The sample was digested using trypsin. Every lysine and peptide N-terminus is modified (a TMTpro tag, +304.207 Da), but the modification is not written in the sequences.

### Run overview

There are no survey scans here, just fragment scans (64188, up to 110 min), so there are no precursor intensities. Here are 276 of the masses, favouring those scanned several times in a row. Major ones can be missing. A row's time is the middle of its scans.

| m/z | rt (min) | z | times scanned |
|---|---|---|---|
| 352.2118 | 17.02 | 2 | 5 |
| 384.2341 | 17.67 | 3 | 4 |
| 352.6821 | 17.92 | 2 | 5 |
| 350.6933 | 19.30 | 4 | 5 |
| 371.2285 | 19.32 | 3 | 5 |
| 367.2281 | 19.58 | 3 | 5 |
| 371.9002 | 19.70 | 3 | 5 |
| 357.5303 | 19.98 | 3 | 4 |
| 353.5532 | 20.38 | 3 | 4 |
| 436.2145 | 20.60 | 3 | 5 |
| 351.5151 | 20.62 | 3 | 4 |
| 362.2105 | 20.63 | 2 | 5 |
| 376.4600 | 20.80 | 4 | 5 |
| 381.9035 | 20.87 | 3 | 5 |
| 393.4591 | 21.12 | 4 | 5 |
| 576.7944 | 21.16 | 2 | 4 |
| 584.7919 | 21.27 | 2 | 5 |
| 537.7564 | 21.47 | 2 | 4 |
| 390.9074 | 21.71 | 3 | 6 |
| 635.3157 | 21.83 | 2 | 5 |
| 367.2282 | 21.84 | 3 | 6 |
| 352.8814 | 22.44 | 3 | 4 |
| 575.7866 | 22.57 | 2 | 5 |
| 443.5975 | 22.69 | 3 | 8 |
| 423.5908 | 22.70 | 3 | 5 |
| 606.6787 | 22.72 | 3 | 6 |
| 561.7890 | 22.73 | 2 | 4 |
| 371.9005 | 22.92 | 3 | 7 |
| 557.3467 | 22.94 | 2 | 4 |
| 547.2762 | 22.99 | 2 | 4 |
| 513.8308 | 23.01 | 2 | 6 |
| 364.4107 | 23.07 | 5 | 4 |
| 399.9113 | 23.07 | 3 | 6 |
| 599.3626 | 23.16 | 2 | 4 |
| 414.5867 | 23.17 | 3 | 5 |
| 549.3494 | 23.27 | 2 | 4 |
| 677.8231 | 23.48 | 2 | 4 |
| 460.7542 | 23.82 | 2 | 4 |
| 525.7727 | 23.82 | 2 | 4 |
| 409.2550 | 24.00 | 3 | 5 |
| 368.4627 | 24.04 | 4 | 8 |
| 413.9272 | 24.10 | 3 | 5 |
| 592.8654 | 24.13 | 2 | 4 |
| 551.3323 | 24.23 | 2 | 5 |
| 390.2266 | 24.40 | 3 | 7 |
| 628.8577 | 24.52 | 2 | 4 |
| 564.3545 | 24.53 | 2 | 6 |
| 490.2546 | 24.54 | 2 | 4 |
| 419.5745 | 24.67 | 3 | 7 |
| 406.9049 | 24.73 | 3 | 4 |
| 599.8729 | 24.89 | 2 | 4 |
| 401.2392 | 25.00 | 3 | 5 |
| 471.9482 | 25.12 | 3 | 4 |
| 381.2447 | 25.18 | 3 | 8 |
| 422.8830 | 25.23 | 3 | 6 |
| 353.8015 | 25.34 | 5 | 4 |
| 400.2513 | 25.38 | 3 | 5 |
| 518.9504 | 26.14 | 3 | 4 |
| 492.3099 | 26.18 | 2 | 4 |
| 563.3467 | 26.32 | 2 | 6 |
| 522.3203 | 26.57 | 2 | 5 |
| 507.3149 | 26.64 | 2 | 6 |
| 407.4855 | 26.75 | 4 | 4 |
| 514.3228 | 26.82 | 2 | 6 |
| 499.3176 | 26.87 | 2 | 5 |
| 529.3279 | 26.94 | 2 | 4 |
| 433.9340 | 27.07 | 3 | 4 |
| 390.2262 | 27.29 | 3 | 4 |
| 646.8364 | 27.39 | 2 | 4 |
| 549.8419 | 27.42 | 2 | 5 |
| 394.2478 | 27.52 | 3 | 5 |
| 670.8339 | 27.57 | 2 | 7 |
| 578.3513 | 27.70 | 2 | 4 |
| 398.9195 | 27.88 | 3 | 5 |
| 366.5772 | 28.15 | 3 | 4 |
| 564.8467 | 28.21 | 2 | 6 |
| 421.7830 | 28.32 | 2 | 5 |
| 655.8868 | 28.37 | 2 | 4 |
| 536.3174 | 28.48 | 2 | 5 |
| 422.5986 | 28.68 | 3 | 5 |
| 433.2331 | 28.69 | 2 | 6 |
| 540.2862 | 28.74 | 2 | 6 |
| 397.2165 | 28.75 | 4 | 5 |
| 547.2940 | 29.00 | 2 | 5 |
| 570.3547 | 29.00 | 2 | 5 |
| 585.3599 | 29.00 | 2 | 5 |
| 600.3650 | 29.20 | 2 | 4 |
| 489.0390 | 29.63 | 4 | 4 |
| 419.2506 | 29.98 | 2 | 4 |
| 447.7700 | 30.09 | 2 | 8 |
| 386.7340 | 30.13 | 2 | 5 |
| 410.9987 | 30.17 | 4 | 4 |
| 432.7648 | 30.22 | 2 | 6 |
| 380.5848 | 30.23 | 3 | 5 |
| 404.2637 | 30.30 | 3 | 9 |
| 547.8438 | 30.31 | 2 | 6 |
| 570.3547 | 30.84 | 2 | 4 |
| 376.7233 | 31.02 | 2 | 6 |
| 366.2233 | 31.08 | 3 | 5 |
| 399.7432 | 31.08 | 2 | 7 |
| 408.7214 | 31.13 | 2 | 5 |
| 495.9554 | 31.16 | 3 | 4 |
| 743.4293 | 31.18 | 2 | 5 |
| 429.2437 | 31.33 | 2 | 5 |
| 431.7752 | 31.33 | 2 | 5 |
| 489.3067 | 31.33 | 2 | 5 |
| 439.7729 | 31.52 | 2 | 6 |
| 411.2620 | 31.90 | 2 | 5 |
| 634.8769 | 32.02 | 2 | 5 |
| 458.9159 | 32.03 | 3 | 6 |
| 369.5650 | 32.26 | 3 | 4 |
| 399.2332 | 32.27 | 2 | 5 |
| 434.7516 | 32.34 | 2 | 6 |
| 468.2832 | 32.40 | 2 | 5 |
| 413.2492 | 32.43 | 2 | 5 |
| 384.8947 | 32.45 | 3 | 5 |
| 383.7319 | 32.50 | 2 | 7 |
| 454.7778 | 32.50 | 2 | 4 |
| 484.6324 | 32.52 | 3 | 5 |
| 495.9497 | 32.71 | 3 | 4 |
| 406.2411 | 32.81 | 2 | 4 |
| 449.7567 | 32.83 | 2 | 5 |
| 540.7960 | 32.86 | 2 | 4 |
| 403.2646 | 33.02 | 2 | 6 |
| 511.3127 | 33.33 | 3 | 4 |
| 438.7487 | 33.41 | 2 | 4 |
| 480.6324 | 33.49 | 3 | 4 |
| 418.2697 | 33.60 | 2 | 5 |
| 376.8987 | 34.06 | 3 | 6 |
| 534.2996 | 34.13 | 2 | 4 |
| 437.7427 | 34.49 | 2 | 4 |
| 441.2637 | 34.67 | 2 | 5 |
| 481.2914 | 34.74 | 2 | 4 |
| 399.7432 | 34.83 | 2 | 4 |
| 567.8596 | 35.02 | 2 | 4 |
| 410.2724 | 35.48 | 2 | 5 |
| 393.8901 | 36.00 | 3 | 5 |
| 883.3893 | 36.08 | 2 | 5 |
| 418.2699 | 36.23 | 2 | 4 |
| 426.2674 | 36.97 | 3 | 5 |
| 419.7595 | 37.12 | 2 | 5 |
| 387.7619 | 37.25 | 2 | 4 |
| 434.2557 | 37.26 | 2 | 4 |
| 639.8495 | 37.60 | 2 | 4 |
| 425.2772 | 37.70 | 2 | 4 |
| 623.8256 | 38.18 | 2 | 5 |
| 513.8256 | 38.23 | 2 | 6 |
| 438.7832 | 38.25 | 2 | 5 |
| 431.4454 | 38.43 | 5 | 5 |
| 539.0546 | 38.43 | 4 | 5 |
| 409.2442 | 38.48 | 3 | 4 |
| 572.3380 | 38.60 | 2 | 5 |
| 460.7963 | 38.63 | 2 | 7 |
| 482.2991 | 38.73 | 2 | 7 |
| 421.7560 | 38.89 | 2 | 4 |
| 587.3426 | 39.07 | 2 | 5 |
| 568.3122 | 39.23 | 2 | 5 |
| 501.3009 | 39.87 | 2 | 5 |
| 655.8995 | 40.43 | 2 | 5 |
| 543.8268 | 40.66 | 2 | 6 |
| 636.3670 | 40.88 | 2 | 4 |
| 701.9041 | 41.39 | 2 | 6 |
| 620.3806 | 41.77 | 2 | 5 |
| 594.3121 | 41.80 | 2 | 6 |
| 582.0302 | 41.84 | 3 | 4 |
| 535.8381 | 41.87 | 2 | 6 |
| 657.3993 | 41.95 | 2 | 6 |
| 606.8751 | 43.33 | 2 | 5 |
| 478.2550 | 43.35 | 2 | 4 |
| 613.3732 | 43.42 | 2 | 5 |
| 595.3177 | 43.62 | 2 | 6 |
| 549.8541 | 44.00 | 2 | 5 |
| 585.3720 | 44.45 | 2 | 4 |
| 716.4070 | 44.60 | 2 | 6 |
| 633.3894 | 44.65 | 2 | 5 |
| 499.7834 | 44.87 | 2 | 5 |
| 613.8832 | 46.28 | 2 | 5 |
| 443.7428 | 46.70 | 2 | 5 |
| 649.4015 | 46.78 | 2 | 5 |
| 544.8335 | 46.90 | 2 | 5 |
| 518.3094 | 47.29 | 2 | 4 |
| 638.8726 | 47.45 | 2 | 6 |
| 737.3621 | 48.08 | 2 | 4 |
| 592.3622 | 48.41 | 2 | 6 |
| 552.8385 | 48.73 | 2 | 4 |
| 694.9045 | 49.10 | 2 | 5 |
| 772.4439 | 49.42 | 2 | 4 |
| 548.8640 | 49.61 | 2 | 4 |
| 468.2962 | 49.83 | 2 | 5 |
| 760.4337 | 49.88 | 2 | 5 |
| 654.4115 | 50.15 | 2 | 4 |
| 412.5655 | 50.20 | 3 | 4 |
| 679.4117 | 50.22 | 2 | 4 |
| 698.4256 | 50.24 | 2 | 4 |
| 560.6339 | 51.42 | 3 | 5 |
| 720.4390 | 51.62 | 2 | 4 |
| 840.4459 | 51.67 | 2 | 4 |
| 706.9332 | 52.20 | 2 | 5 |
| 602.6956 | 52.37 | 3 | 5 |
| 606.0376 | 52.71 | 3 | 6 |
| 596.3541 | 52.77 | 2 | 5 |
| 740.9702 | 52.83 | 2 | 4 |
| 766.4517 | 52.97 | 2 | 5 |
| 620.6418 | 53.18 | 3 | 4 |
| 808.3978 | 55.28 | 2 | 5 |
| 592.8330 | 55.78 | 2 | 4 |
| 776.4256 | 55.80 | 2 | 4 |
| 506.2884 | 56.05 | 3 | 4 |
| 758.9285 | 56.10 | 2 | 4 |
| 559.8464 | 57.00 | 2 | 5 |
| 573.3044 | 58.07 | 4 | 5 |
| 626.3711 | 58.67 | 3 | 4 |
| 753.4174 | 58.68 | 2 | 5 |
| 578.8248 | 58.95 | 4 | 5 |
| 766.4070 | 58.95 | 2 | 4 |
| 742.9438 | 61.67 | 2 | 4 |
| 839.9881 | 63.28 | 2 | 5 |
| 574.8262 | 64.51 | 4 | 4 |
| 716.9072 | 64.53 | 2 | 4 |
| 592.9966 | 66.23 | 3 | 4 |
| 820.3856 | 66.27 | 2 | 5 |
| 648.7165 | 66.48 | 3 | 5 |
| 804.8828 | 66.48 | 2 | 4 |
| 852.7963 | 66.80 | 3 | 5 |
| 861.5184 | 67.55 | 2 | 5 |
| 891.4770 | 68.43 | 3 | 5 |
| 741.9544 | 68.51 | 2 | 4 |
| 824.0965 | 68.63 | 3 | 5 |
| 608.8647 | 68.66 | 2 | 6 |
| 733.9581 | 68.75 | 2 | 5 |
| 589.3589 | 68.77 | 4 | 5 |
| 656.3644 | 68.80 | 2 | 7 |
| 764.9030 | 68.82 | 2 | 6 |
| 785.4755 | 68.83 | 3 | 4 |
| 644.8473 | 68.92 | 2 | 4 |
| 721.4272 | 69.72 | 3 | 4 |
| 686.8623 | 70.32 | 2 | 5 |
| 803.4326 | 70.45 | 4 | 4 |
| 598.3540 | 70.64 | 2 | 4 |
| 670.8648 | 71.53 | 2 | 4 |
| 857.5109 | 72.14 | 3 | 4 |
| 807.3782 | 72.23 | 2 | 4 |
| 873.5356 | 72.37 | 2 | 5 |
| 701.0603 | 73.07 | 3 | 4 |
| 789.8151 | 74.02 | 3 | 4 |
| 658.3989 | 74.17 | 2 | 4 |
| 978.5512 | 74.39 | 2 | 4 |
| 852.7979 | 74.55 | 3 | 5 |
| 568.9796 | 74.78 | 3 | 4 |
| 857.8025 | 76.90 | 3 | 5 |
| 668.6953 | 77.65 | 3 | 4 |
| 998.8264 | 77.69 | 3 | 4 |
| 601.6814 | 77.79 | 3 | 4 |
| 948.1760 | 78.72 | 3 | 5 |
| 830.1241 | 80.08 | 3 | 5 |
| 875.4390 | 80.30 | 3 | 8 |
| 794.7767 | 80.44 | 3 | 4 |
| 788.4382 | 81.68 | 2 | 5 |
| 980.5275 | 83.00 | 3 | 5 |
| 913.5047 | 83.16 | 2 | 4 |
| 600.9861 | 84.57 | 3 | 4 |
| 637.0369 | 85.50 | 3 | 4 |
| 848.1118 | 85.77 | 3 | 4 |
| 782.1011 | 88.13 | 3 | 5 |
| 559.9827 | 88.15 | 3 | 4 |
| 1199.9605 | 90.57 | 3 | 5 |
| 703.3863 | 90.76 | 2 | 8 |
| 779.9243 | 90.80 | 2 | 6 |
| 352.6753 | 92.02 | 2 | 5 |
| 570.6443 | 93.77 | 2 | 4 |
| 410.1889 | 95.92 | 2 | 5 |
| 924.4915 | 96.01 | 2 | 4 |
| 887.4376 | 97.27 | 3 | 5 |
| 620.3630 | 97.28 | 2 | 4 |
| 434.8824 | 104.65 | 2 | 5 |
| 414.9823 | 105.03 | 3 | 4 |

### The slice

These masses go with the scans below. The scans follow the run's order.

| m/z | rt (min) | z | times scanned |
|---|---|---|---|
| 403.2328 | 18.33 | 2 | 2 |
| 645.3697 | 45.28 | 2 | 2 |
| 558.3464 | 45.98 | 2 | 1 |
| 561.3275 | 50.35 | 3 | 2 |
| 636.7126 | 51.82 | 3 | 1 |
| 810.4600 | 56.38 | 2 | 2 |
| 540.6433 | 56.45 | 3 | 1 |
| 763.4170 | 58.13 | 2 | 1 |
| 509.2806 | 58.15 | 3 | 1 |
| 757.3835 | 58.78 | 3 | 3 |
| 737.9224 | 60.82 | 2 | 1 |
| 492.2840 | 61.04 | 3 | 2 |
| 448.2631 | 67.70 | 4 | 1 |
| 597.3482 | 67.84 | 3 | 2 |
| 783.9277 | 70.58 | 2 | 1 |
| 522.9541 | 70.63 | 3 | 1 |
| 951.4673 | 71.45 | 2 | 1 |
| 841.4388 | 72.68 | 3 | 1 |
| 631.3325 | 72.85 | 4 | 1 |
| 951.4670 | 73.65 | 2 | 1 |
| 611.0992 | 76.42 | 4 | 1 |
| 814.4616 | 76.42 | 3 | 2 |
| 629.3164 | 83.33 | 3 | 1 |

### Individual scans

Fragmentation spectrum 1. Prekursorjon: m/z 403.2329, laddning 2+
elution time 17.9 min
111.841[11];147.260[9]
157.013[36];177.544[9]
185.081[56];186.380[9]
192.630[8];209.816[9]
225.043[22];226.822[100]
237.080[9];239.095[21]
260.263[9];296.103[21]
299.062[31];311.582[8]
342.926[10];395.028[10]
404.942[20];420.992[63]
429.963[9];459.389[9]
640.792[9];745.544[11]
Interpretation: no reliable match

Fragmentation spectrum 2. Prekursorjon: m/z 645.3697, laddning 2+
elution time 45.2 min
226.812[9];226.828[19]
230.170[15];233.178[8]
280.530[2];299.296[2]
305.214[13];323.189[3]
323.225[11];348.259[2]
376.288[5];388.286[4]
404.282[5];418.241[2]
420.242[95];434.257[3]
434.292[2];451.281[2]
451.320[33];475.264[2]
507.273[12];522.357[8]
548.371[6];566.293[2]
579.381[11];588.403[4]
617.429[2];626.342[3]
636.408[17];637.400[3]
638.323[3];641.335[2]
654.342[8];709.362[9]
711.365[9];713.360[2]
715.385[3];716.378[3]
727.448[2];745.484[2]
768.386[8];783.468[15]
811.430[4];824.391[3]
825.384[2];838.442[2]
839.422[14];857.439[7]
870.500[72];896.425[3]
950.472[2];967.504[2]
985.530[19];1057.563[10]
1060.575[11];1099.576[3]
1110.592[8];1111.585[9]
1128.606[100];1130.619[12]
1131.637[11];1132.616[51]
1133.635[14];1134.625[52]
Interpretation: N[Deamidated]SFGGAK
Confidence: 99%
Annotated peaks:
* 451.320 = y1
* 522.357 = y2
* 579.381 = y3
* 783.468 = y5
* 870.500 = y6
* 420.242 = b1
* 507.273 = b2
* 654.342 = b3
* 711.365 = b4
* 768.386 = b5
* 839.422 = b6
* 434.292 = y1-NH3
* 626.342 = a3
* 811.430 = a6
* 305.214 = cleaved tag

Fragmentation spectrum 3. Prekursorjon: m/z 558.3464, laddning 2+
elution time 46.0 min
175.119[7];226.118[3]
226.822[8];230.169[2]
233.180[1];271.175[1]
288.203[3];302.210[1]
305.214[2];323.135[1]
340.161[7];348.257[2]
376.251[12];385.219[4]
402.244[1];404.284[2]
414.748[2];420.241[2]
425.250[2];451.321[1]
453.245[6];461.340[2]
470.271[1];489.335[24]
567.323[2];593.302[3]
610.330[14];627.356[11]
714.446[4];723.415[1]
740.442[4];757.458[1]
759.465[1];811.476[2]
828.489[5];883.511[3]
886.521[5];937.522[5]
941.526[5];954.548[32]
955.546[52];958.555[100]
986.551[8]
Interpretation: AIPGANIR
Confidence: 85%
Annotated peaks:
* 175.119 = y1
* 288.203 = y2
* 402.244 = y3
* 627.356 = y6
* 740.442 = y7
* 376.251 = b1
* 489.335 = b2
* 714.446 = b5
* 828.489 = b6
* 271.175 = y2-NH3
* 385.219 = y3-NH3
* 610.330 = y6-NH3
* 723.415 = y7-NH3
* 348.257 = a1
* 461.340 = a2
* 226.118 = internal PGA
* 340.161 = internal PGAN
* 453.245 = internal PGANI
* 305.214 = cleaved tag

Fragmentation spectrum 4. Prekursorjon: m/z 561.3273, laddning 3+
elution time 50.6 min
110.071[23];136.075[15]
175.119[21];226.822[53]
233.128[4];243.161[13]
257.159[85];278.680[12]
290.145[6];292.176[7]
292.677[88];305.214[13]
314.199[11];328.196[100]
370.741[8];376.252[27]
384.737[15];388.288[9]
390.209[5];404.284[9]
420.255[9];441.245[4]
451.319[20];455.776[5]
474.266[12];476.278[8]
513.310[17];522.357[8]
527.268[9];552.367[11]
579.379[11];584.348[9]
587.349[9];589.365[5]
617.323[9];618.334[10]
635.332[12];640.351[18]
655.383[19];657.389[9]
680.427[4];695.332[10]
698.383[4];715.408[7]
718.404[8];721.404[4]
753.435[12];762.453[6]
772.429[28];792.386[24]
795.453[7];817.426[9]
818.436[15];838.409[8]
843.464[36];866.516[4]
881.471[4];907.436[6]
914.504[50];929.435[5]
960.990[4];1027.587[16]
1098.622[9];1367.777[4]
Interpretation: AHAAIAAGQLAVER
Confidence: 99%
Annotated peaks:
* 175.119 = y1
* 474.266 = y4
* 587.349 = y5
* 715.408 = y6
* 772.429 = y7
* 843.464 = y8
* 914.504 = y9
* 1027.587 = y10
* 1098.622 = y11
* 376.252 = b1
* 513.310 = b2
* 257.159 = b2++
* 584.348 = b3
* 292.677 = b3++
* 655.383 = b4
* 328.196 = b4++
* 384.737 = b5++
* 420.255 = b6++
* 455.776 = b7++
* 698.383 = y6-NH3
* 110.071 = H immonium
* 305.214 = cleaved tag
Probable second peptide in the scan: VENGNIILHTNR, 3+, precursor 561.98. Ions: y3 390.209, y4 527.268, y5 640.351, y6 753.435, b5 818.436, y7 866.516

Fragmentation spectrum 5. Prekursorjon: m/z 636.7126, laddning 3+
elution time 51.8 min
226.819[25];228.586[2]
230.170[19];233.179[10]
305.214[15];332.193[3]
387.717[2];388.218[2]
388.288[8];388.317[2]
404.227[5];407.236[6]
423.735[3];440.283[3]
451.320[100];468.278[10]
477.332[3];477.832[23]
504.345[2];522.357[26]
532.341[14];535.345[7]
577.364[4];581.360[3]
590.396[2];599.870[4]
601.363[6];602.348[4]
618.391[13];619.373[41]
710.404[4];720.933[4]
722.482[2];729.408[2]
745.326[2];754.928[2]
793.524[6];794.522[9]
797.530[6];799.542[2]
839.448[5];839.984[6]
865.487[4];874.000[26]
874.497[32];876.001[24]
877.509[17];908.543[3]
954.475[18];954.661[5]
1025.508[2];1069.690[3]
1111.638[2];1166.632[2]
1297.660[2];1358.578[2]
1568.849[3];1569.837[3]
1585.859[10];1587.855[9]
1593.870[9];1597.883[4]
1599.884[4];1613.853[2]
Interpretation: YLEEN[Deamidated]AKK
Confidence: 99%
Annotated peaks:
* 451.320 = y1
* 954.661 = y3
* 477.832 = y3++
* 1069.690 = y4
* 535.345 = y4++
* 599.870 = y5++
* 720.933 = y7++
* 468.278 = b1
* 581.360 = b2
* 710.404 = b3
* 839.448 = b4
* 954.475 = b5
* 1025.508 = b6
* 729.408 = b7++
* 440.283 = a1
* 619.373 = internal N[Deamidated]AK
* 305.214 = cleaved tag

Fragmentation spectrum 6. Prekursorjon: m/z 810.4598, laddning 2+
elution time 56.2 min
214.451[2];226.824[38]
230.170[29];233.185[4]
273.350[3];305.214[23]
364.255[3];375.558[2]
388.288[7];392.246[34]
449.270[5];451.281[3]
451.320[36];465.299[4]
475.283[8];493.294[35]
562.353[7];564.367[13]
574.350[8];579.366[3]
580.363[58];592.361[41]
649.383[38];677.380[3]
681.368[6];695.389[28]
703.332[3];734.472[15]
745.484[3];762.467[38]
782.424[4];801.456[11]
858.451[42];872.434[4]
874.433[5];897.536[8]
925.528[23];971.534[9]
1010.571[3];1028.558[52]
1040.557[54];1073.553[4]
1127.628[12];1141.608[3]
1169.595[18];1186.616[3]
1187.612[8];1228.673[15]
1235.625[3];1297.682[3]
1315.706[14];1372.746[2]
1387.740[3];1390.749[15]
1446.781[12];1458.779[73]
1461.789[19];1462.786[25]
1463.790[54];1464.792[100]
Interpretation: STVGLYDEK
Confidence: 99%
Annotated peaks:
* 451.320 = y1
* 580.363 = y2
* 695.389 = y3
* 858.451 = y4
* 971.534 = y5
* 1028.558 = y6
* 1127.628 = y7
* 1228.673 = y8
* 392.246 = b1
* 493.294 = b2
* 592.361 = b3
* 649.383 = b4
* 762.467 = b5
* 925.528 = b6
* 1040.557 = b7
* 1169.595 = b8
* 562.353 = y2-H2O
* 677.380 = y3-H2O
* 475.283 = b2-H2O
* 574.350 = b3-H2O
* 364.255 = a1
* 465.299 = a2
* 564.367 = a3
* 734.472 = a5
* 897.536 = a6
* 1141.608 = a8
* 801.456 = prec-H2O++
* 305.214 = cleaved tag

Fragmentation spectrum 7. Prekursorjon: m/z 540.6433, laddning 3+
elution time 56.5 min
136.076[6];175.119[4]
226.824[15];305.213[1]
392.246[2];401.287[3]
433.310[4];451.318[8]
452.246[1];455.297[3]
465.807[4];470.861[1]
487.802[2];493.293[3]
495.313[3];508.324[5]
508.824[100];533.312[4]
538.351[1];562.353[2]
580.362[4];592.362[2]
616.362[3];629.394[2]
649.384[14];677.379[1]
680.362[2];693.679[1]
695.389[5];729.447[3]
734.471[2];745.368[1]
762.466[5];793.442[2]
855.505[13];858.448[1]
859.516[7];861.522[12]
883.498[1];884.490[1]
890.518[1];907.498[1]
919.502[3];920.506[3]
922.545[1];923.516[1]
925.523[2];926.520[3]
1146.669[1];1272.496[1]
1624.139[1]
Same neutral mass as scan 6, in a different charge state and at about the same time. Shared peaks include scan 6's b3, b4, b5, b6, y1, y2, y3 and y4.
Interpretation: STVGLYDEK
Confidence: 99%
Annotated peaks:
* 451.318 = y1
* 580.362 = y2
* 695.389 = y3
* 858.448 = y4
* 392.246 = b1
* 493.293 = b2
* 592.362 = b3
* 649.384 = b4
* 762.466 = b5
* 925.523 = b6
* 433.310 = y1-H2O
* 562.353 = y2-H2O
* 677.379 = y3-H2O
* 734.471 = a5
* 136.076 = Y immonium
* 305.213 = cleaved tag
* 926.520 = b6 M+1

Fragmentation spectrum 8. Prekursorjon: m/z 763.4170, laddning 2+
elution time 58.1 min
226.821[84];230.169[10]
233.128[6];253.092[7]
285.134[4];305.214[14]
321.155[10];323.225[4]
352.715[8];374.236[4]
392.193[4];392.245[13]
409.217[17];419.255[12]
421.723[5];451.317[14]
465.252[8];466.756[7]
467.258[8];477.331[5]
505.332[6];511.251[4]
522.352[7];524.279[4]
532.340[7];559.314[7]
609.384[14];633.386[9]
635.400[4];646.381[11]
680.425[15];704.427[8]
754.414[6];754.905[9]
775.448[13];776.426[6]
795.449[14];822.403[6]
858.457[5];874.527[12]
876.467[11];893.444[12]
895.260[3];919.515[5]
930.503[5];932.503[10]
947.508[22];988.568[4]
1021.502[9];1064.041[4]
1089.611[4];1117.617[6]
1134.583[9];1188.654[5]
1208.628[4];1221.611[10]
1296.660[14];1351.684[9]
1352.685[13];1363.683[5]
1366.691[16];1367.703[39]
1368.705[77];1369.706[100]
Interpretation: SLQAAVNEAYR
Confidence: 99%
Annotated peaks:
* 409.217 = y3
* 822.403 = y7
* 893.444 = y8
* 1021.502 = y9
* 511.251 = y9++
* 1134.583 = y10
* 392.245 = b1
* 505.332 = b2
* 633.386 = b3
* 704.427 = b4
* 874.527 = b6
* 988.568 = b7
* 1117.617 = b8
* 1188.654 = b9
* 321.155 = y2-NH3
* 392.193 = y3-NH3
* 477.331 = a2
* 1089.611 = a8
* 754.414 = prec-H2O++
* 754.905 = prec-NH3++
* 305.214 = cleaved tag
Probable second peptide in the scan: NINETAPYFHDASAK, 3+, precursor 762.74. Ions: y1 451.317, y2 522.352, b2 532.340, y3 609.384, b3 646.381, y4 680.425, y5 795.449, b5 876.467, y6 932.503, b6 947.508

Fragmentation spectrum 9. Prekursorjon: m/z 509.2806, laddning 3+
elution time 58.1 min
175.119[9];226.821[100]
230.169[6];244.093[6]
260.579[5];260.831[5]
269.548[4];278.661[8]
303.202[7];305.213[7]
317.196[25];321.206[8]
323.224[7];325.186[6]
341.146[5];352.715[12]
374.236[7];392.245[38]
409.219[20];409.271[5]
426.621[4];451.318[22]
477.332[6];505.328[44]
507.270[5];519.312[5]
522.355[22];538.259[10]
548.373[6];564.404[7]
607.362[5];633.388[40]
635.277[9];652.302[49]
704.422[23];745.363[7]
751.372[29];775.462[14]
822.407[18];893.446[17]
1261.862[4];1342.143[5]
Same neutral mass as scan 8, in a different charge state and at about the same time. Recurring here: that scan's b1, b2, b3, b4, y3, y7 and y8.
Interpretation: SLQAAVNEAYR
Confidence: 99%
Annotated peaks:
* 175.119 = y1
* 409.219 = y3
* 538.259 = y4
* 652.302 = y5
* 751.372 = y6
* 822.407 = y7
* 893.446 = y8
* 392.245 = b1
* 505.328 = b2
* 633.388 = b3
* 704.422 = b4
* 775.462 = b5
* 635.277 = y5-NH3
* 477.332 = a2
* 244.093 = internal NE
* 305.213 = cleaved tag

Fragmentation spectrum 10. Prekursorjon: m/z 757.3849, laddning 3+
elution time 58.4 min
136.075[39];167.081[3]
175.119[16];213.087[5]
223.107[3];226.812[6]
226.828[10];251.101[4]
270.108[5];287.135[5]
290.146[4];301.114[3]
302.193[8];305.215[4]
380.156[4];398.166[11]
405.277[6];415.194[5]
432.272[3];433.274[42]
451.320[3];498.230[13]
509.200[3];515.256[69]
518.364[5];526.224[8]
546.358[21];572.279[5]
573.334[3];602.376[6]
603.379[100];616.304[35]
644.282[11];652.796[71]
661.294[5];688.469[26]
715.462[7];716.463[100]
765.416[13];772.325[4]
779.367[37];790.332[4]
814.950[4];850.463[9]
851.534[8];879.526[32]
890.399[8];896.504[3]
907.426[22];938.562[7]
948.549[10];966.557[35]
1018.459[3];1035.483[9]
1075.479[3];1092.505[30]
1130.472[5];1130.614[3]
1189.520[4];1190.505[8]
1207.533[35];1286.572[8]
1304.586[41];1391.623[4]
Interpretation: QIGIYSPN[Deamidated]GQQYTPQDR
Confidence: 99%
Annotated peaks:
* 175.119 = y1
* 290.146 = y2
* 515.256 = y4
* 616.304 = y5
* 779.367 = y6
* 907.426 = y7
* 1035.483 = y8
* 1092.505 = y9
* 1207.533 = y10
* 1304.586 = y11
* 652.796 = y11++
* 1391.623 = y12
* 433.274 = b1
* 546.358 = b2
* 603.379 = b3
* 716.463 = b4
* 879.526 = b5
* 966.557 = b6
* 498.230 = y4-NH3
* 890.399 = y7-NH3
* 1018.459 = y8-NH3
* 1075.479 = y9-NH3
* 1189.520 = y10-H2O
* 1190.505 = y10-NH3
* 1286.572 = y11-H2O
* 644.282 = y11-NH3++
* 948.549 = b6-H2O
* 405.277 = a1
* 518.364 = a2
* 688.469 = a4
* 851.534 = a5
* 938.562 = a6
* 213.087 = internal PN[Deamidated]
* 223.107 = internal YS-CO
* 251.101 = internal YS
* 270.108 = internal PN[Deamidated]G
* 301.114 = internal N[Deamidated]GQ
* 398.166 = internal PN[Deamidated]GQ
* 526.224 = internal PN[Deamidated]GQQ
* 136.075 = Y immonium
* 305.215 = cleaved tag

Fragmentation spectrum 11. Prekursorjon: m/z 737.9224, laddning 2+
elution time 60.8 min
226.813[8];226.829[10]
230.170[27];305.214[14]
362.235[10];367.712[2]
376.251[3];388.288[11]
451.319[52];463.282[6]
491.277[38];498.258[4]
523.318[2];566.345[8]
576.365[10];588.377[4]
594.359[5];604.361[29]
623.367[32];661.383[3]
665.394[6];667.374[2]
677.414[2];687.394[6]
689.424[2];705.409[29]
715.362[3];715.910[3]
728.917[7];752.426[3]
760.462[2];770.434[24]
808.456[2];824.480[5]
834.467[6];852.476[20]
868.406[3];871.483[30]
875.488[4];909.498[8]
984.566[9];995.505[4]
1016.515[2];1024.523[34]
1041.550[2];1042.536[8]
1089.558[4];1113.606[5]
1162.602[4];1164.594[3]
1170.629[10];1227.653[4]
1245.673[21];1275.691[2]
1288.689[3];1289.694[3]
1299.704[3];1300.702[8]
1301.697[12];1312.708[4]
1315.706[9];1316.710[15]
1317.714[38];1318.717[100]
Interpretation: GEITFGDK
Confidence: 99%
Annotated peaks:
* 451.319 = y1
* 566.345 = y2
* 623.367 = y3
* 770.434 = y4
* 871.483 = y5
* 984.566 = y6
* 1113.606 = y7
* 362.235 = b1
* 491.277 = b2
* 604.361 = b3
* 705.409 = b4
* 852.476 = b5
* 909.498 = b6
* 1024.523 = b7
* 752.426 = y4-H2O
* 687.394 = b4-H2O
* 834.467 = b5-H2O
* 463.282 = a2
* 576.365 = a3
* 677.414 = a4
* 824.480 = a5
* 728.917 = prec-H2O++
* 305.214 = cleaved tag

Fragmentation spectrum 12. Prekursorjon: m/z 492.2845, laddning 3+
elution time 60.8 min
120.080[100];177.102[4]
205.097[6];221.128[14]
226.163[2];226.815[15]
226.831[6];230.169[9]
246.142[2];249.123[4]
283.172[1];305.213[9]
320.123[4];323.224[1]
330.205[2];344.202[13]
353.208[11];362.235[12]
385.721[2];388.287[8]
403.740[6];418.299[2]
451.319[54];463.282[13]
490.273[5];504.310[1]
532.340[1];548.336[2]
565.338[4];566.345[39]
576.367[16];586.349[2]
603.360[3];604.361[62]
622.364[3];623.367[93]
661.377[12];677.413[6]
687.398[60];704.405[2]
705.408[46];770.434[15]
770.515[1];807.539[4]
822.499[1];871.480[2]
The same neutral mass as scan 11, at another charge and at about the same time. The peaks in common include that scan's b1, b3, b4, y1, y2, y3, y4 and y5.
Interpretation: GEITFGDK
Confidence: 99%
Annotated peaks:
* 451.319 = y1
* 226.163 = y1++
* 566.345 = y2
* 623.367 = y3
* 770.434 = y4
* 385.721 = y4++
* 871.480 = y5
* 362.235 = b1
* 604.361 = b3
* 705.408 = b4
* 548.336 = y2-H2O
* 586.349 = b3-H2O
* 687.398 = b4-H2O
* 463.282 = a2
* 576.367 = a3
* 677.413 = a4
* 177.102 = internal FG-CO
* 205.097 = internal FG
* 221.128 = internal TF-CO
* 249.123 = internal TF
* 320.123 = internal FGD
* 120.080 = F immonium
* 305.213 = cleaved tag

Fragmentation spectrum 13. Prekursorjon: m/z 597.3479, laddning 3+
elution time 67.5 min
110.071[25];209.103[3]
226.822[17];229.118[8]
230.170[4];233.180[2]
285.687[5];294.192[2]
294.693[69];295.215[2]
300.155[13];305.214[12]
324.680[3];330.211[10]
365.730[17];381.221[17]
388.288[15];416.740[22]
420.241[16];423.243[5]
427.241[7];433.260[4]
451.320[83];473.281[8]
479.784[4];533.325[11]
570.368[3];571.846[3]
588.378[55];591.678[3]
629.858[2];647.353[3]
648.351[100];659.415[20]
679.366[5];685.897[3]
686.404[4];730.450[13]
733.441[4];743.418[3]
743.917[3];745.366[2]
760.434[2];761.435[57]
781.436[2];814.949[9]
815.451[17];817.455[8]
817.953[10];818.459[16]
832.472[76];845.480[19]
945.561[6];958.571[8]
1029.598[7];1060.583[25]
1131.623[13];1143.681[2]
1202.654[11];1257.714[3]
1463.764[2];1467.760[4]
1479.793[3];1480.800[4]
Interpretation: DIDLALDAAHK
Confidence: 99%
Annotated peaks:
* 451.320 = y1
* 588.378 = y2
* 294.693 = y2++
* 659.415 = y3
* 330.211 = y3++
* 730.450 = y4
* 365.730 = y4++
* 845.480 = y5
* 423.243 = y5++
* 958.571 = y6
* 479.784 = y6++
* 1029.598 = y7
* 571.846 = y8++
* 1257.714 = y9
* 685.897 = y10++
* 420.241 = b1
* 533.325 = b2
* 648.351 = b3
* 761.435 = b4
* 832.472 = b5
* 945.561 = b6
* 1060.583 = b7
* 1131.623 = b8
* 1202.654 = b9
* 570.368 = y2-H2O
* 733.441 = a4
* 591.678 = prec-NH3+++
* 209.103 = internal AH
* 229.118 = internal ID
* 300.155 = internal DLA
* 110.071 = H immonium
* 305.214 = cleaved tag
* 686.404 = y10++ M+1

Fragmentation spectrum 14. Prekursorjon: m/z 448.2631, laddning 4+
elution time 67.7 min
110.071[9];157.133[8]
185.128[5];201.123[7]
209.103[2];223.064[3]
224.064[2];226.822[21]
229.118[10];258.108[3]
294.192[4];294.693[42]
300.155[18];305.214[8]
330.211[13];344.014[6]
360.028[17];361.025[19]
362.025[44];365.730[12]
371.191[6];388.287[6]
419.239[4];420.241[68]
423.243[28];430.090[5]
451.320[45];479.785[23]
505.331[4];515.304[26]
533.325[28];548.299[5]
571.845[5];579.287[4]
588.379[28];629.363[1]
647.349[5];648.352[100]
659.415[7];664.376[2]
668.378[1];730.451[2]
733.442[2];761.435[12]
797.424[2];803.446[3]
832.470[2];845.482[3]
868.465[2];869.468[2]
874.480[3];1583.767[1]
Same neutral mass as scan 13, at another charge and at about the same time. Recurring here: scan 13's y3, y3++, y4, y4++, y5, y5++, y6++ and y8++.
Interpretation: DIDLALDAAHK
Confidence: 99%
Annotated peaks:
* 451.320 = y1
* 588.379 = y2
* 294.693 = y2++
* 659.415 = y3
* 330.211 = y3++
* 730.451 = y4
* 365.730 = y4++
* 845.482 = y5
* 423.243 = y5++
* 479.785 = y6++
* 515.304 = y7++
* 571.845 = y8++
* 629.363 = y9++
* 420.241 = b1
* 533.325 = b2
* 648.352 = b3
* 761.435 = b4
* 832.470 = b5
* 505.331 = a2
* 733.442 = a4
* 157.133 = internal LA-CO
* 185.128 = internal LA
* 201.123 = internal ID-CO
* 209.103 = internal AH
* 229.118 = internal ID
* 258.108 = internal DAA
* 300.155 = internal DLA
* 371.191 = internal ALDA
* 110.071 = H immonium
* 305.214 = cleaved tag

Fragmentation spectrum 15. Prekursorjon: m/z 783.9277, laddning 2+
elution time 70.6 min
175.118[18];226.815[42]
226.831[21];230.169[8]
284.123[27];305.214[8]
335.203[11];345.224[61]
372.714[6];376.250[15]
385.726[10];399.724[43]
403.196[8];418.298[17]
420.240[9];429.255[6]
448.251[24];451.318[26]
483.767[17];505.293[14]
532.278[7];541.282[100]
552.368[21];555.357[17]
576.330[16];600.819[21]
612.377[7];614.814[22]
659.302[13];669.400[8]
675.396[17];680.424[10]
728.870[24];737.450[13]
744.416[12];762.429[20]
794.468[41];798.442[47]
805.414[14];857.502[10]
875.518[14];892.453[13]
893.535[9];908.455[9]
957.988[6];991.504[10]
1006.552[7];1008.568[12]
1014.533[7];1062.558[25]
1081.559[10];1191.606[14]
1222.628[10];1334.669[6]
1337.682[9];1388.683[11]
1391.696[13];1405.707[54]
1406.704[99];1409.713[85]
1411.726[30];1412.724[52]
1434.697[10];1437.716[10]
Interpretation: AEAVSIMTDAVR
Confidence: 99%
Annotated peaks:
* 175.118 = y1
* 345.224 = y3
* 805.414 = y7
* 892.453 = y8
* 1062.558 = y10
* 1191.606 = y11
* 376.250 = b1
* 505.293 = b2
* 576.330 = b3
* 675.396 = b4
* 762.429 = b5
* 875.518 = b6
* 1006.552 = b7
* 1222.628 = b9
* 744.416 = b5-H2O
* 857.502 = b6-H2O
* 305.214 = cleaved tag

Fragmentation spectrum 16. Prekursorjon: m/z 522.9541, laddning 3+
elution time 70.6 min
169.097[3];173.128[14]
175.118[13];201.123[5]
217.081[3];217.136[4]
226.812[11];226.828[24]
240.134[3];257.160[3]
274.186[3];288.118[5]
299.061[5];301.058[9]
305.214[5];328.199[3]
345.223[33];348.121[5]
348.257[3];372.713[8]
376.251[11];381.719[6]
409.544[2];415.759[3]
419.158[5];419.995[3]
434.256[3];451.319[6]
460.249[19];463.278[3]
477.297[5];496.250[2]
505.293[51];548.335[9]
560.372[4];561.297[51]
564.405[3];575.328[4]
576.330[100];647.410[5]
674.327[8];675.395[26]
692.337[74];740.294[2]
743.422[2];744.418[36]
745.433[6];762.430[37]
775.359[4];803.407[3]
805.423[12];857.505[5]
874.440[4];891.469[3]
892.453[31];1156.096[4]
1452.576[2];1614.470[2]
Same neutral mass as scan 15, in a different charge state and at about the same time. Recurring here: that scan's b2, b3, b4, b5, y1, y3, y7 and y8.
Interpretation: AEAVSIMTDAVR
Confidence: 99%
Annotated peaks:
* 175.118 = y1
* 274.186 = y2
* 345.223 = y3
* 460.249 = y4
* 561.297 = y5
* 692.337 = y6
* 805.423 = y7
* 892.453 = y8
* 376.251 = b1
* 505.293 = b2
* 576.330 = b3
* 675.395 = b4
* 762.430 = b5
* 257.160 = y2-NH3
* 328.199 = y3-NH3
* 674.327 = y6-H2O
* 874.440 = y8-H2O
* 744.418 = b5-H2O
* 857.505 = b6-H2O
* 348.257 = a1
* 477.297 = a2
* 548.335 = a3
* 173.128 = internal SI-CO
* 201.123 = internal SI
* 217.081 = internal TD
* 288.118 = internal TDA
* 348.121 = internal MTD
* 419.158 = internal MTDA
* 305.214 = cleaved tag

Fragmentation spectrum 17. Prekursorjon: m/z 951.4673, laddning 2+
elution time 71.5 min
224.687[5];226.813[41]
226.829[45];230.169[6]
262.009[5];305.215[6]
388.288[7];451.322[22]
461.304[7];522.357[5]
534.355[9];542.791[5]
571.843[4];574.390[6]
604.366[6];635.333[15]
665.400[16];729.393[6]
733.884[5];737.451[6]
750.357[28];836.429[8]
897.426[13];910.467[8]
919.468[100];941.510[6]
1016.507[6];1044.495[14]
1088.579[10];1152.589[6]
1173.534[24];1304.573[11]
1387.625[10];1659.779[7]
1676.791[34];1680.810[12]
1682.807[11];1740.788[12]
Interpretation: TNDDFFEMM[Oxidation]K
Confidence: 90%
Not ruled out: TNDDFFEM[Oxidation]MK, 10%
The doubt is over which residue is modified.
Annotated peaks under the best match:
* 451.322 = y1
* 729.393 = y3
* 1152.589 = y6
* 635.333 = b3
* 750.357 = b4
* 897.426 = b5
* 1044.495 = b6
* 1173.534 = b7
* 1304.573 = b8
* 534.355 = y2-CH4SO
* 665.400 = y3-CH4SO
* 941.510 = y5-CH4SO
* 1088.579 = y6-CH4SO
* 919.468 = prec-CH4SO++
* 305.215 = cleaved tag

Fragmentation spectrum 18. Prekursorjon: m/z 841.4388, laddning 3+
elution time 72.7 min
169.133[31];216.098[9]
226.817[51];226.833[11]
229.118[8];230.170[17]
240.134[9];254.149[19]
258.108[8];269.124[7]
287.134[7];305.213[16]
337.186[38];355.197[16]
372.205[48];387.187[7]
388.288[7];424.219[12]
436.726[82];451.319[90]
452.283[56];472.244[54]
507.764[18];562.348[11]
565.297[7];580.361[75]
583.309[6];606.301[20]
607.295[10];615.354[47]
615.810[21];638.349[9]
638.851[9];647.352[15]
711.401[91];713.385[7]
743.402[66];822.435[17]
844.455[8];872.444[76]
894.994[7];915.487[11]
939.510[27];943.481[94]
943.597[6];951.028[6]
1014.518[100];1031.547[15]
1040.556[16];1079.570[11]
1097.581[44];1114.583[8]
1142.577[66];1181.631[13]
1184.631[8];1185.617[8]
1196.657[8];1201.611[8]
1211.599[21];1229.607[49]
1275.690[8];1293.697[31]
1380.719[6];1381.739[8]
Interpretation: FYQEAAQSPVGTVEMEK
Confidence: 99%
Annotated peaks:
* 451.319 = y1
* 580.361 = y2
* 711.401 = y3
* 939.510 = y5
* 1040.556 = y6
* 1097.581 = y7
* 1196.657 = y8
* 1293.697 = y9
* 647.352 = y9++
* 452.283 = b1
* 743.402 = b3
* 872.444 = b4
* 943.481 = b5
* 1014.518 = b6
* 1142.577 = b7
* 1229.607 = b8
* 562.348 = y2-H2O
* 822.435 = y4-H2O
* 1079.570 = y7-H2O
* 1275.690 = y9-H2O
* 638.349 = y9-H2O++
* 1211.599 = b8-H2O
* 844.455 = a4
* 915.487 = a5
* 1114.583 = a7
* 1201.611 = a8
* 216.098 = internal QS
* 229.118 = internal VE
* 254.149 = internal PVG
* 258.108 = internal QE
* 269.124 = internal AQS-H2O
* 287.134 = internal AQS
* 355.197 = internal PVGT
* 387.187 = internal GTVE
* 583.309 = internal PVGTVE
* 305.213 = cleaved tag
* 638.851 = y9-H2O++ M+1

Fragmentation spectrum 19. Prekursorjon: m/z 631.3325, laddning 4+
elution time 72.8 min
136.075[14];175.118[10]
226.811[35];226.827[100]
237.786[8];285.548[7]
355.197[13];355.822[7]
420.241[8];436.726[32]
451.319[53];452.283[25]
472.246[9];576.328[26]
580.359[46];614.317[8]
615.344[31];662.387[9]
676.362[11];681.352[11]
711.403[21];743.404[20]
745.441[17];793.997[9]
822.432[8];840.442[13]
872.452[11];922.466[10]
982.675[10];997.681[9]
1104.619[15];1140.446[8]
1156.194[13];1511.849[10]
Same neutral mass as scan 18, at another charge and at about the same time. Shared peaks include that scan's b1, b3, b4, y1, y2 and y3.
Interpretation: FYQEAAQSPVGTVEMEK
Confidence: 99%
Annotated peaks:
* 451.319 = y1
* 580.359 = y2
* 711.403 = y3
* 840.442 = y4
* 452.283 = b1
* 615.344 = b2
* 743.404 = b3
* 872.452 = b4
* 822.432 = y4-H2O
* 355.197 = internal PVGT
* 136.075 = Y immonium

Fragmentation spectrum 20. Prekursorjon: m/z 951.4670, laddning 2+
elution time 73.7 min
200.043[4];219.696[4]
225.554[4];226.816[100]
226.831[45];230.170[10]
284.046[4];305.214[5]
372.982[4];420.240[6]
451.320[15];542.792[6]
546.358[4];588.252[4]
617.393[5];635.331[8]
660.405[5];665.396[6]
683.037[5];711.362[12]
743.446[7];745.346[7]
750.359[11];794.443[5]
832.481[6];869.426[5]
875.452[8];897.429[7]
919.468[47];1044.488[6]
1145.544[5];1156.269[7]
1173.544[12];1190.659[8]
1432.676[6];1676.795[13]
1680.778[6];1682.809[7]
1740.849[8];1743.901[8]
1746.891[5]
Interpretation: TNDDFFEMM[Oxidation]K
Confidence: 45%
Not ruled out: TNDDFFEM[Oxidation]MK, 45%
The doubt is over which residue is modified.
Annotated peaks under the best match:
* 451.320 = y1
* 635.331 = b3
* 750.359 = b4
* 897.429 = b5
* 1044.488 = b6
* 1173.544 = b7
* 665.396 = y3-CH4SO
* 794.443 = y4-CH4SO
* 1432.676 = y9-CH4SO
* 869.426 = a5
* 1145.544 = a7
* 919.468 = prec-CH4SO++
* 305.214 = cleaved tag

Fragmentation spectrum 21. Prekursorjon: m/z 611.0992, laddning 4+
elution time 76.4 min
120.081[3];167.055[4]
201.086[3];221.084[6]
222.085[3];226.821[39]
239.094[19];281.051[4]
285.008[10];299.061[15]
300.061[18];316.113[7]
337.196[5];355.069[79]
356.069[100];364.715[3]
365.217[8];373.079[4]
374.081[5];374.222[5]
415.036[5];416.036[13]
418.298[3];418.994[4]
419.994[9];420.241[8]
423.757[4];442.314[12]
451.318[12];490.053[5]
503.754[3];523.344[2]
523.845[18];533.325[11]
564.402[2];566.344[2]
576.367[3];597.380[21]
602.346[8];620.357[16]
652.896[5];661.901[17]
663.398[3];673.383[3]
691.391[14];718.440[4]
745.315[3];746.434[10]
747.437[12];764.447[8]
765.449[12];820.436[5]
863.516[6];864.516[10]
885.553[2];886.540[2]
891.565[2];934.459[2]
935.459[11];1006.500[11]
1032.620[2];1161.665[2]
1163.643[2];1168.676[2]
Interpretation: DISAEDALEFYKK
Confidence: 99%
Annotated peaks:
* 451.318 = y1
* 442.314 = y2++
* 523.845 = y3++
* 597.380 = y4++
* 661.901 = y5++
* 718.440 = y6++
* 420.241 = b1
* 533.325 = b2
* 620.357 = b3
* 691.391 = b4
* 820.436 = b5
* 935.459 = b6
* 1006.500 = b7
* 652.896 = y5-H2O++
* 602.346 = b3-H2O
* 673.383 = b4-H2O
* 663.398 = a4
* 316.113 = internal AED
* 120.081 = F immonium

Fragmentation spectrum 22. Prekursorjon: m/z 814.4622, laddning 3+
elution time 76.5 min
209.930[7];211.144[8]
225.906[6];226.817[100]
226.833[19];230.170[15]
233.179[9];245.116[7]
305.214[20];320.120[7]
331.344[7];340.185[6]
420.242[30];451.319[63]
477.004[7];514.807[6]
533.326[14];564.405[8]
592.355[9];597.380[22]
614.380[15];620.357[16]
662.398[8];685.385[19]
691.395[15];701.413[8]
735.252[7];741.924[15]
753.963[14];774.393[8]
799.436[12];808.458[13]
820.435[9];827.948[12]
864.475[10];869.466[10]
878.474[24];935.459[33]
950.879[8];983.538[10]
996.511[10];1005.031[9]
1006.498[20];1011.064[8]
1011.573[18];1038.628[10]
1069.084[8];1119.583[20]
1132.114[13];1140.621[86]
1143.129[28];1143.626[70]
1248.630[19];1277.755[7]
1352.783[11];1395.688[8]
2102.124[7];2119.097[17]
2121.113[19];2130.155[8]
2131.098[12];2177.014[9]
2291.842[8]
The same neutral mass as scan 21, in a different charge state and at about the same time. The peaks in common include that scan's b2, b3, b4, b5, b6, b7, y1 and y4++.
Interpretation: DISAEDALEFYKK
Confidence: 98%
Annotated peaks:
* 451.319 = y1
* 597.380 = y4++
* 753.963 = y7++
* 1011.573 = y12++
* 420.242 = b1
* 533.326 = b2
* 620.357 = b3
* 691.395 = b4
* 820.435 = b5
* 935.459 = b6
* 1006.498 = b7
* 1119.583 = b8
* 1248.630 = b9
* 1395.688 = b10
* 808.458 = prec-H2O+++
* 305.214 = cleaved tag

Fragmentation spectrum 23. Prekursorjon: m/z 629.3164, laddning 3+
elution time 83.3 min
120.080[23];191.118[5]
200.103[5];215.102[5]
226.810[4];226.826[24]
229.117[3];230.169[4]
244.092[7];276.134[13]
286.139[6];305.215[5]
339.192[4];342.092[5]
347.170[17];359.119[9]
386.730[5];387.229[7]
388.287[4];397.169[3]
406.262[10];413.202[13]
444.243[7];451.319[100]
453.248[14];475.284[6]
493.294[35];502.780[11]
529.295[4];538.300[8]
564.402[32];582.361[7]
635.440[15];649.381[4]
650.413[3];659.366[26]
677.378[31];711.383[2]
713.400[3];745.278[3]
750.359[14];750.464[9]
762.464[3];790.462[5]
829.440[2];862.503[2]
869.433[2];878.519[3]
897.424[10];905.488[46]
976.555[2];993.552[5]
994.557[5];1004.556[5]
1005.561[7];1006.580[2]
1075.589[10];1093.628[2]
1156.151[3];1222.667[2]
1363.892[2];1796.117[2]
Against scan 17, this peptide measures about 15.99 Da lighter. Shared peaks include scan 17's b4, b5 and y1. Shifted by that mass: that scan's y3 to 713.400.
Interpretation: TNDDFFEMMK
Confidence: 99%
Annotated peaks:
* 451.319 = y1
* 582.361 = y2
* 713.400 = y3
* 406.262 = b1
* 750.359 = b4
* 897.424 = b5
* 869.433 = a5
* 120.080 = F immonium
* 305.215 = cleaved tag
Probable second peptide in the scan: TSPSIDVAFQAVDQDALK, 4+, precursor 629.10. Ions: b2 493.294, y2 564.402, y3 635.440, b4 677.378, y4 750.464, b5 790.462, b6 905.488, y6 993.552, b7 1004.556, b8 1075.589, b9 1222.667

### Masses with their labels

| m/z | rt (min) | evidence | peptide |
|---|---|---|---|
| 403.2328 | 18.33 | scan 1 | unlabelled |
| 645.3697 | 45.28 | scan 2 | N[Deamidated]SFGGAK |
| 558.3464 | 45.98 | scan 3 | AIPGANIR |
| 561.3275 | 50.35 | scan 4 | AHAAIAAGQLAVER |
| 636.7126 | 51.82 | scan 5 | YLEEN[Deamidated]AKK |
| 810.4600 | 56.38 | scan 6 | STVGLYDEK |
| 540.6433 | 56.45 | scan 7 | STVGLYDEK |
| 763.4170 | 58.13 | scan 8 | SLQAAVNEAYR |
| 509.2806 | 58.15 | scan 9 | SLQAAVNEAYR |
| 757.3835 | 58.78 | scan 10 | QIGIYSPN[Deamidated]GQQYTPQDR |
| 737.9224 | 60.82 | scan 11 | GEITFGDK |
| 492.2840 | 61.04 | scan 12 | GEITFGDK |
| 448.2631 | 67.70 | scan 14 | DIDLALDAAHK |
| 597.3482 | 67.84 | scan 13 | DIDLALDAAHK |
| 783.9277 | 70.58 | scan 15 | AEAVSIMTDAVR |
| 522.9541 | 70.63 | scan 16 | AEAVSIMTDAVR |
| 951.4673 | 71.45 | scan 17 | TNDDFFEMM[Oxidation]K (site uncertain) |
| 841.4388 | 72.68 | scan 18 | FYQEAAQSPVGTVEMEK |
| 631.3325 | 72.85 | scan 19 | FYQEAAQSPVGTVEMEK |
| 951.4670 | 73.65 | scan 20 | TNDDFFEMM[Oxidation]K (site uncertain) |
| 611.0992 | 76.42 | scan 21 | DISAEDALEFYKK |
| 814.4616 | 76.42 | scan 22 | DISAEDALEFYKK |
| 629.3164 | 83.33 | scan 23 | TNDDFFEMMK |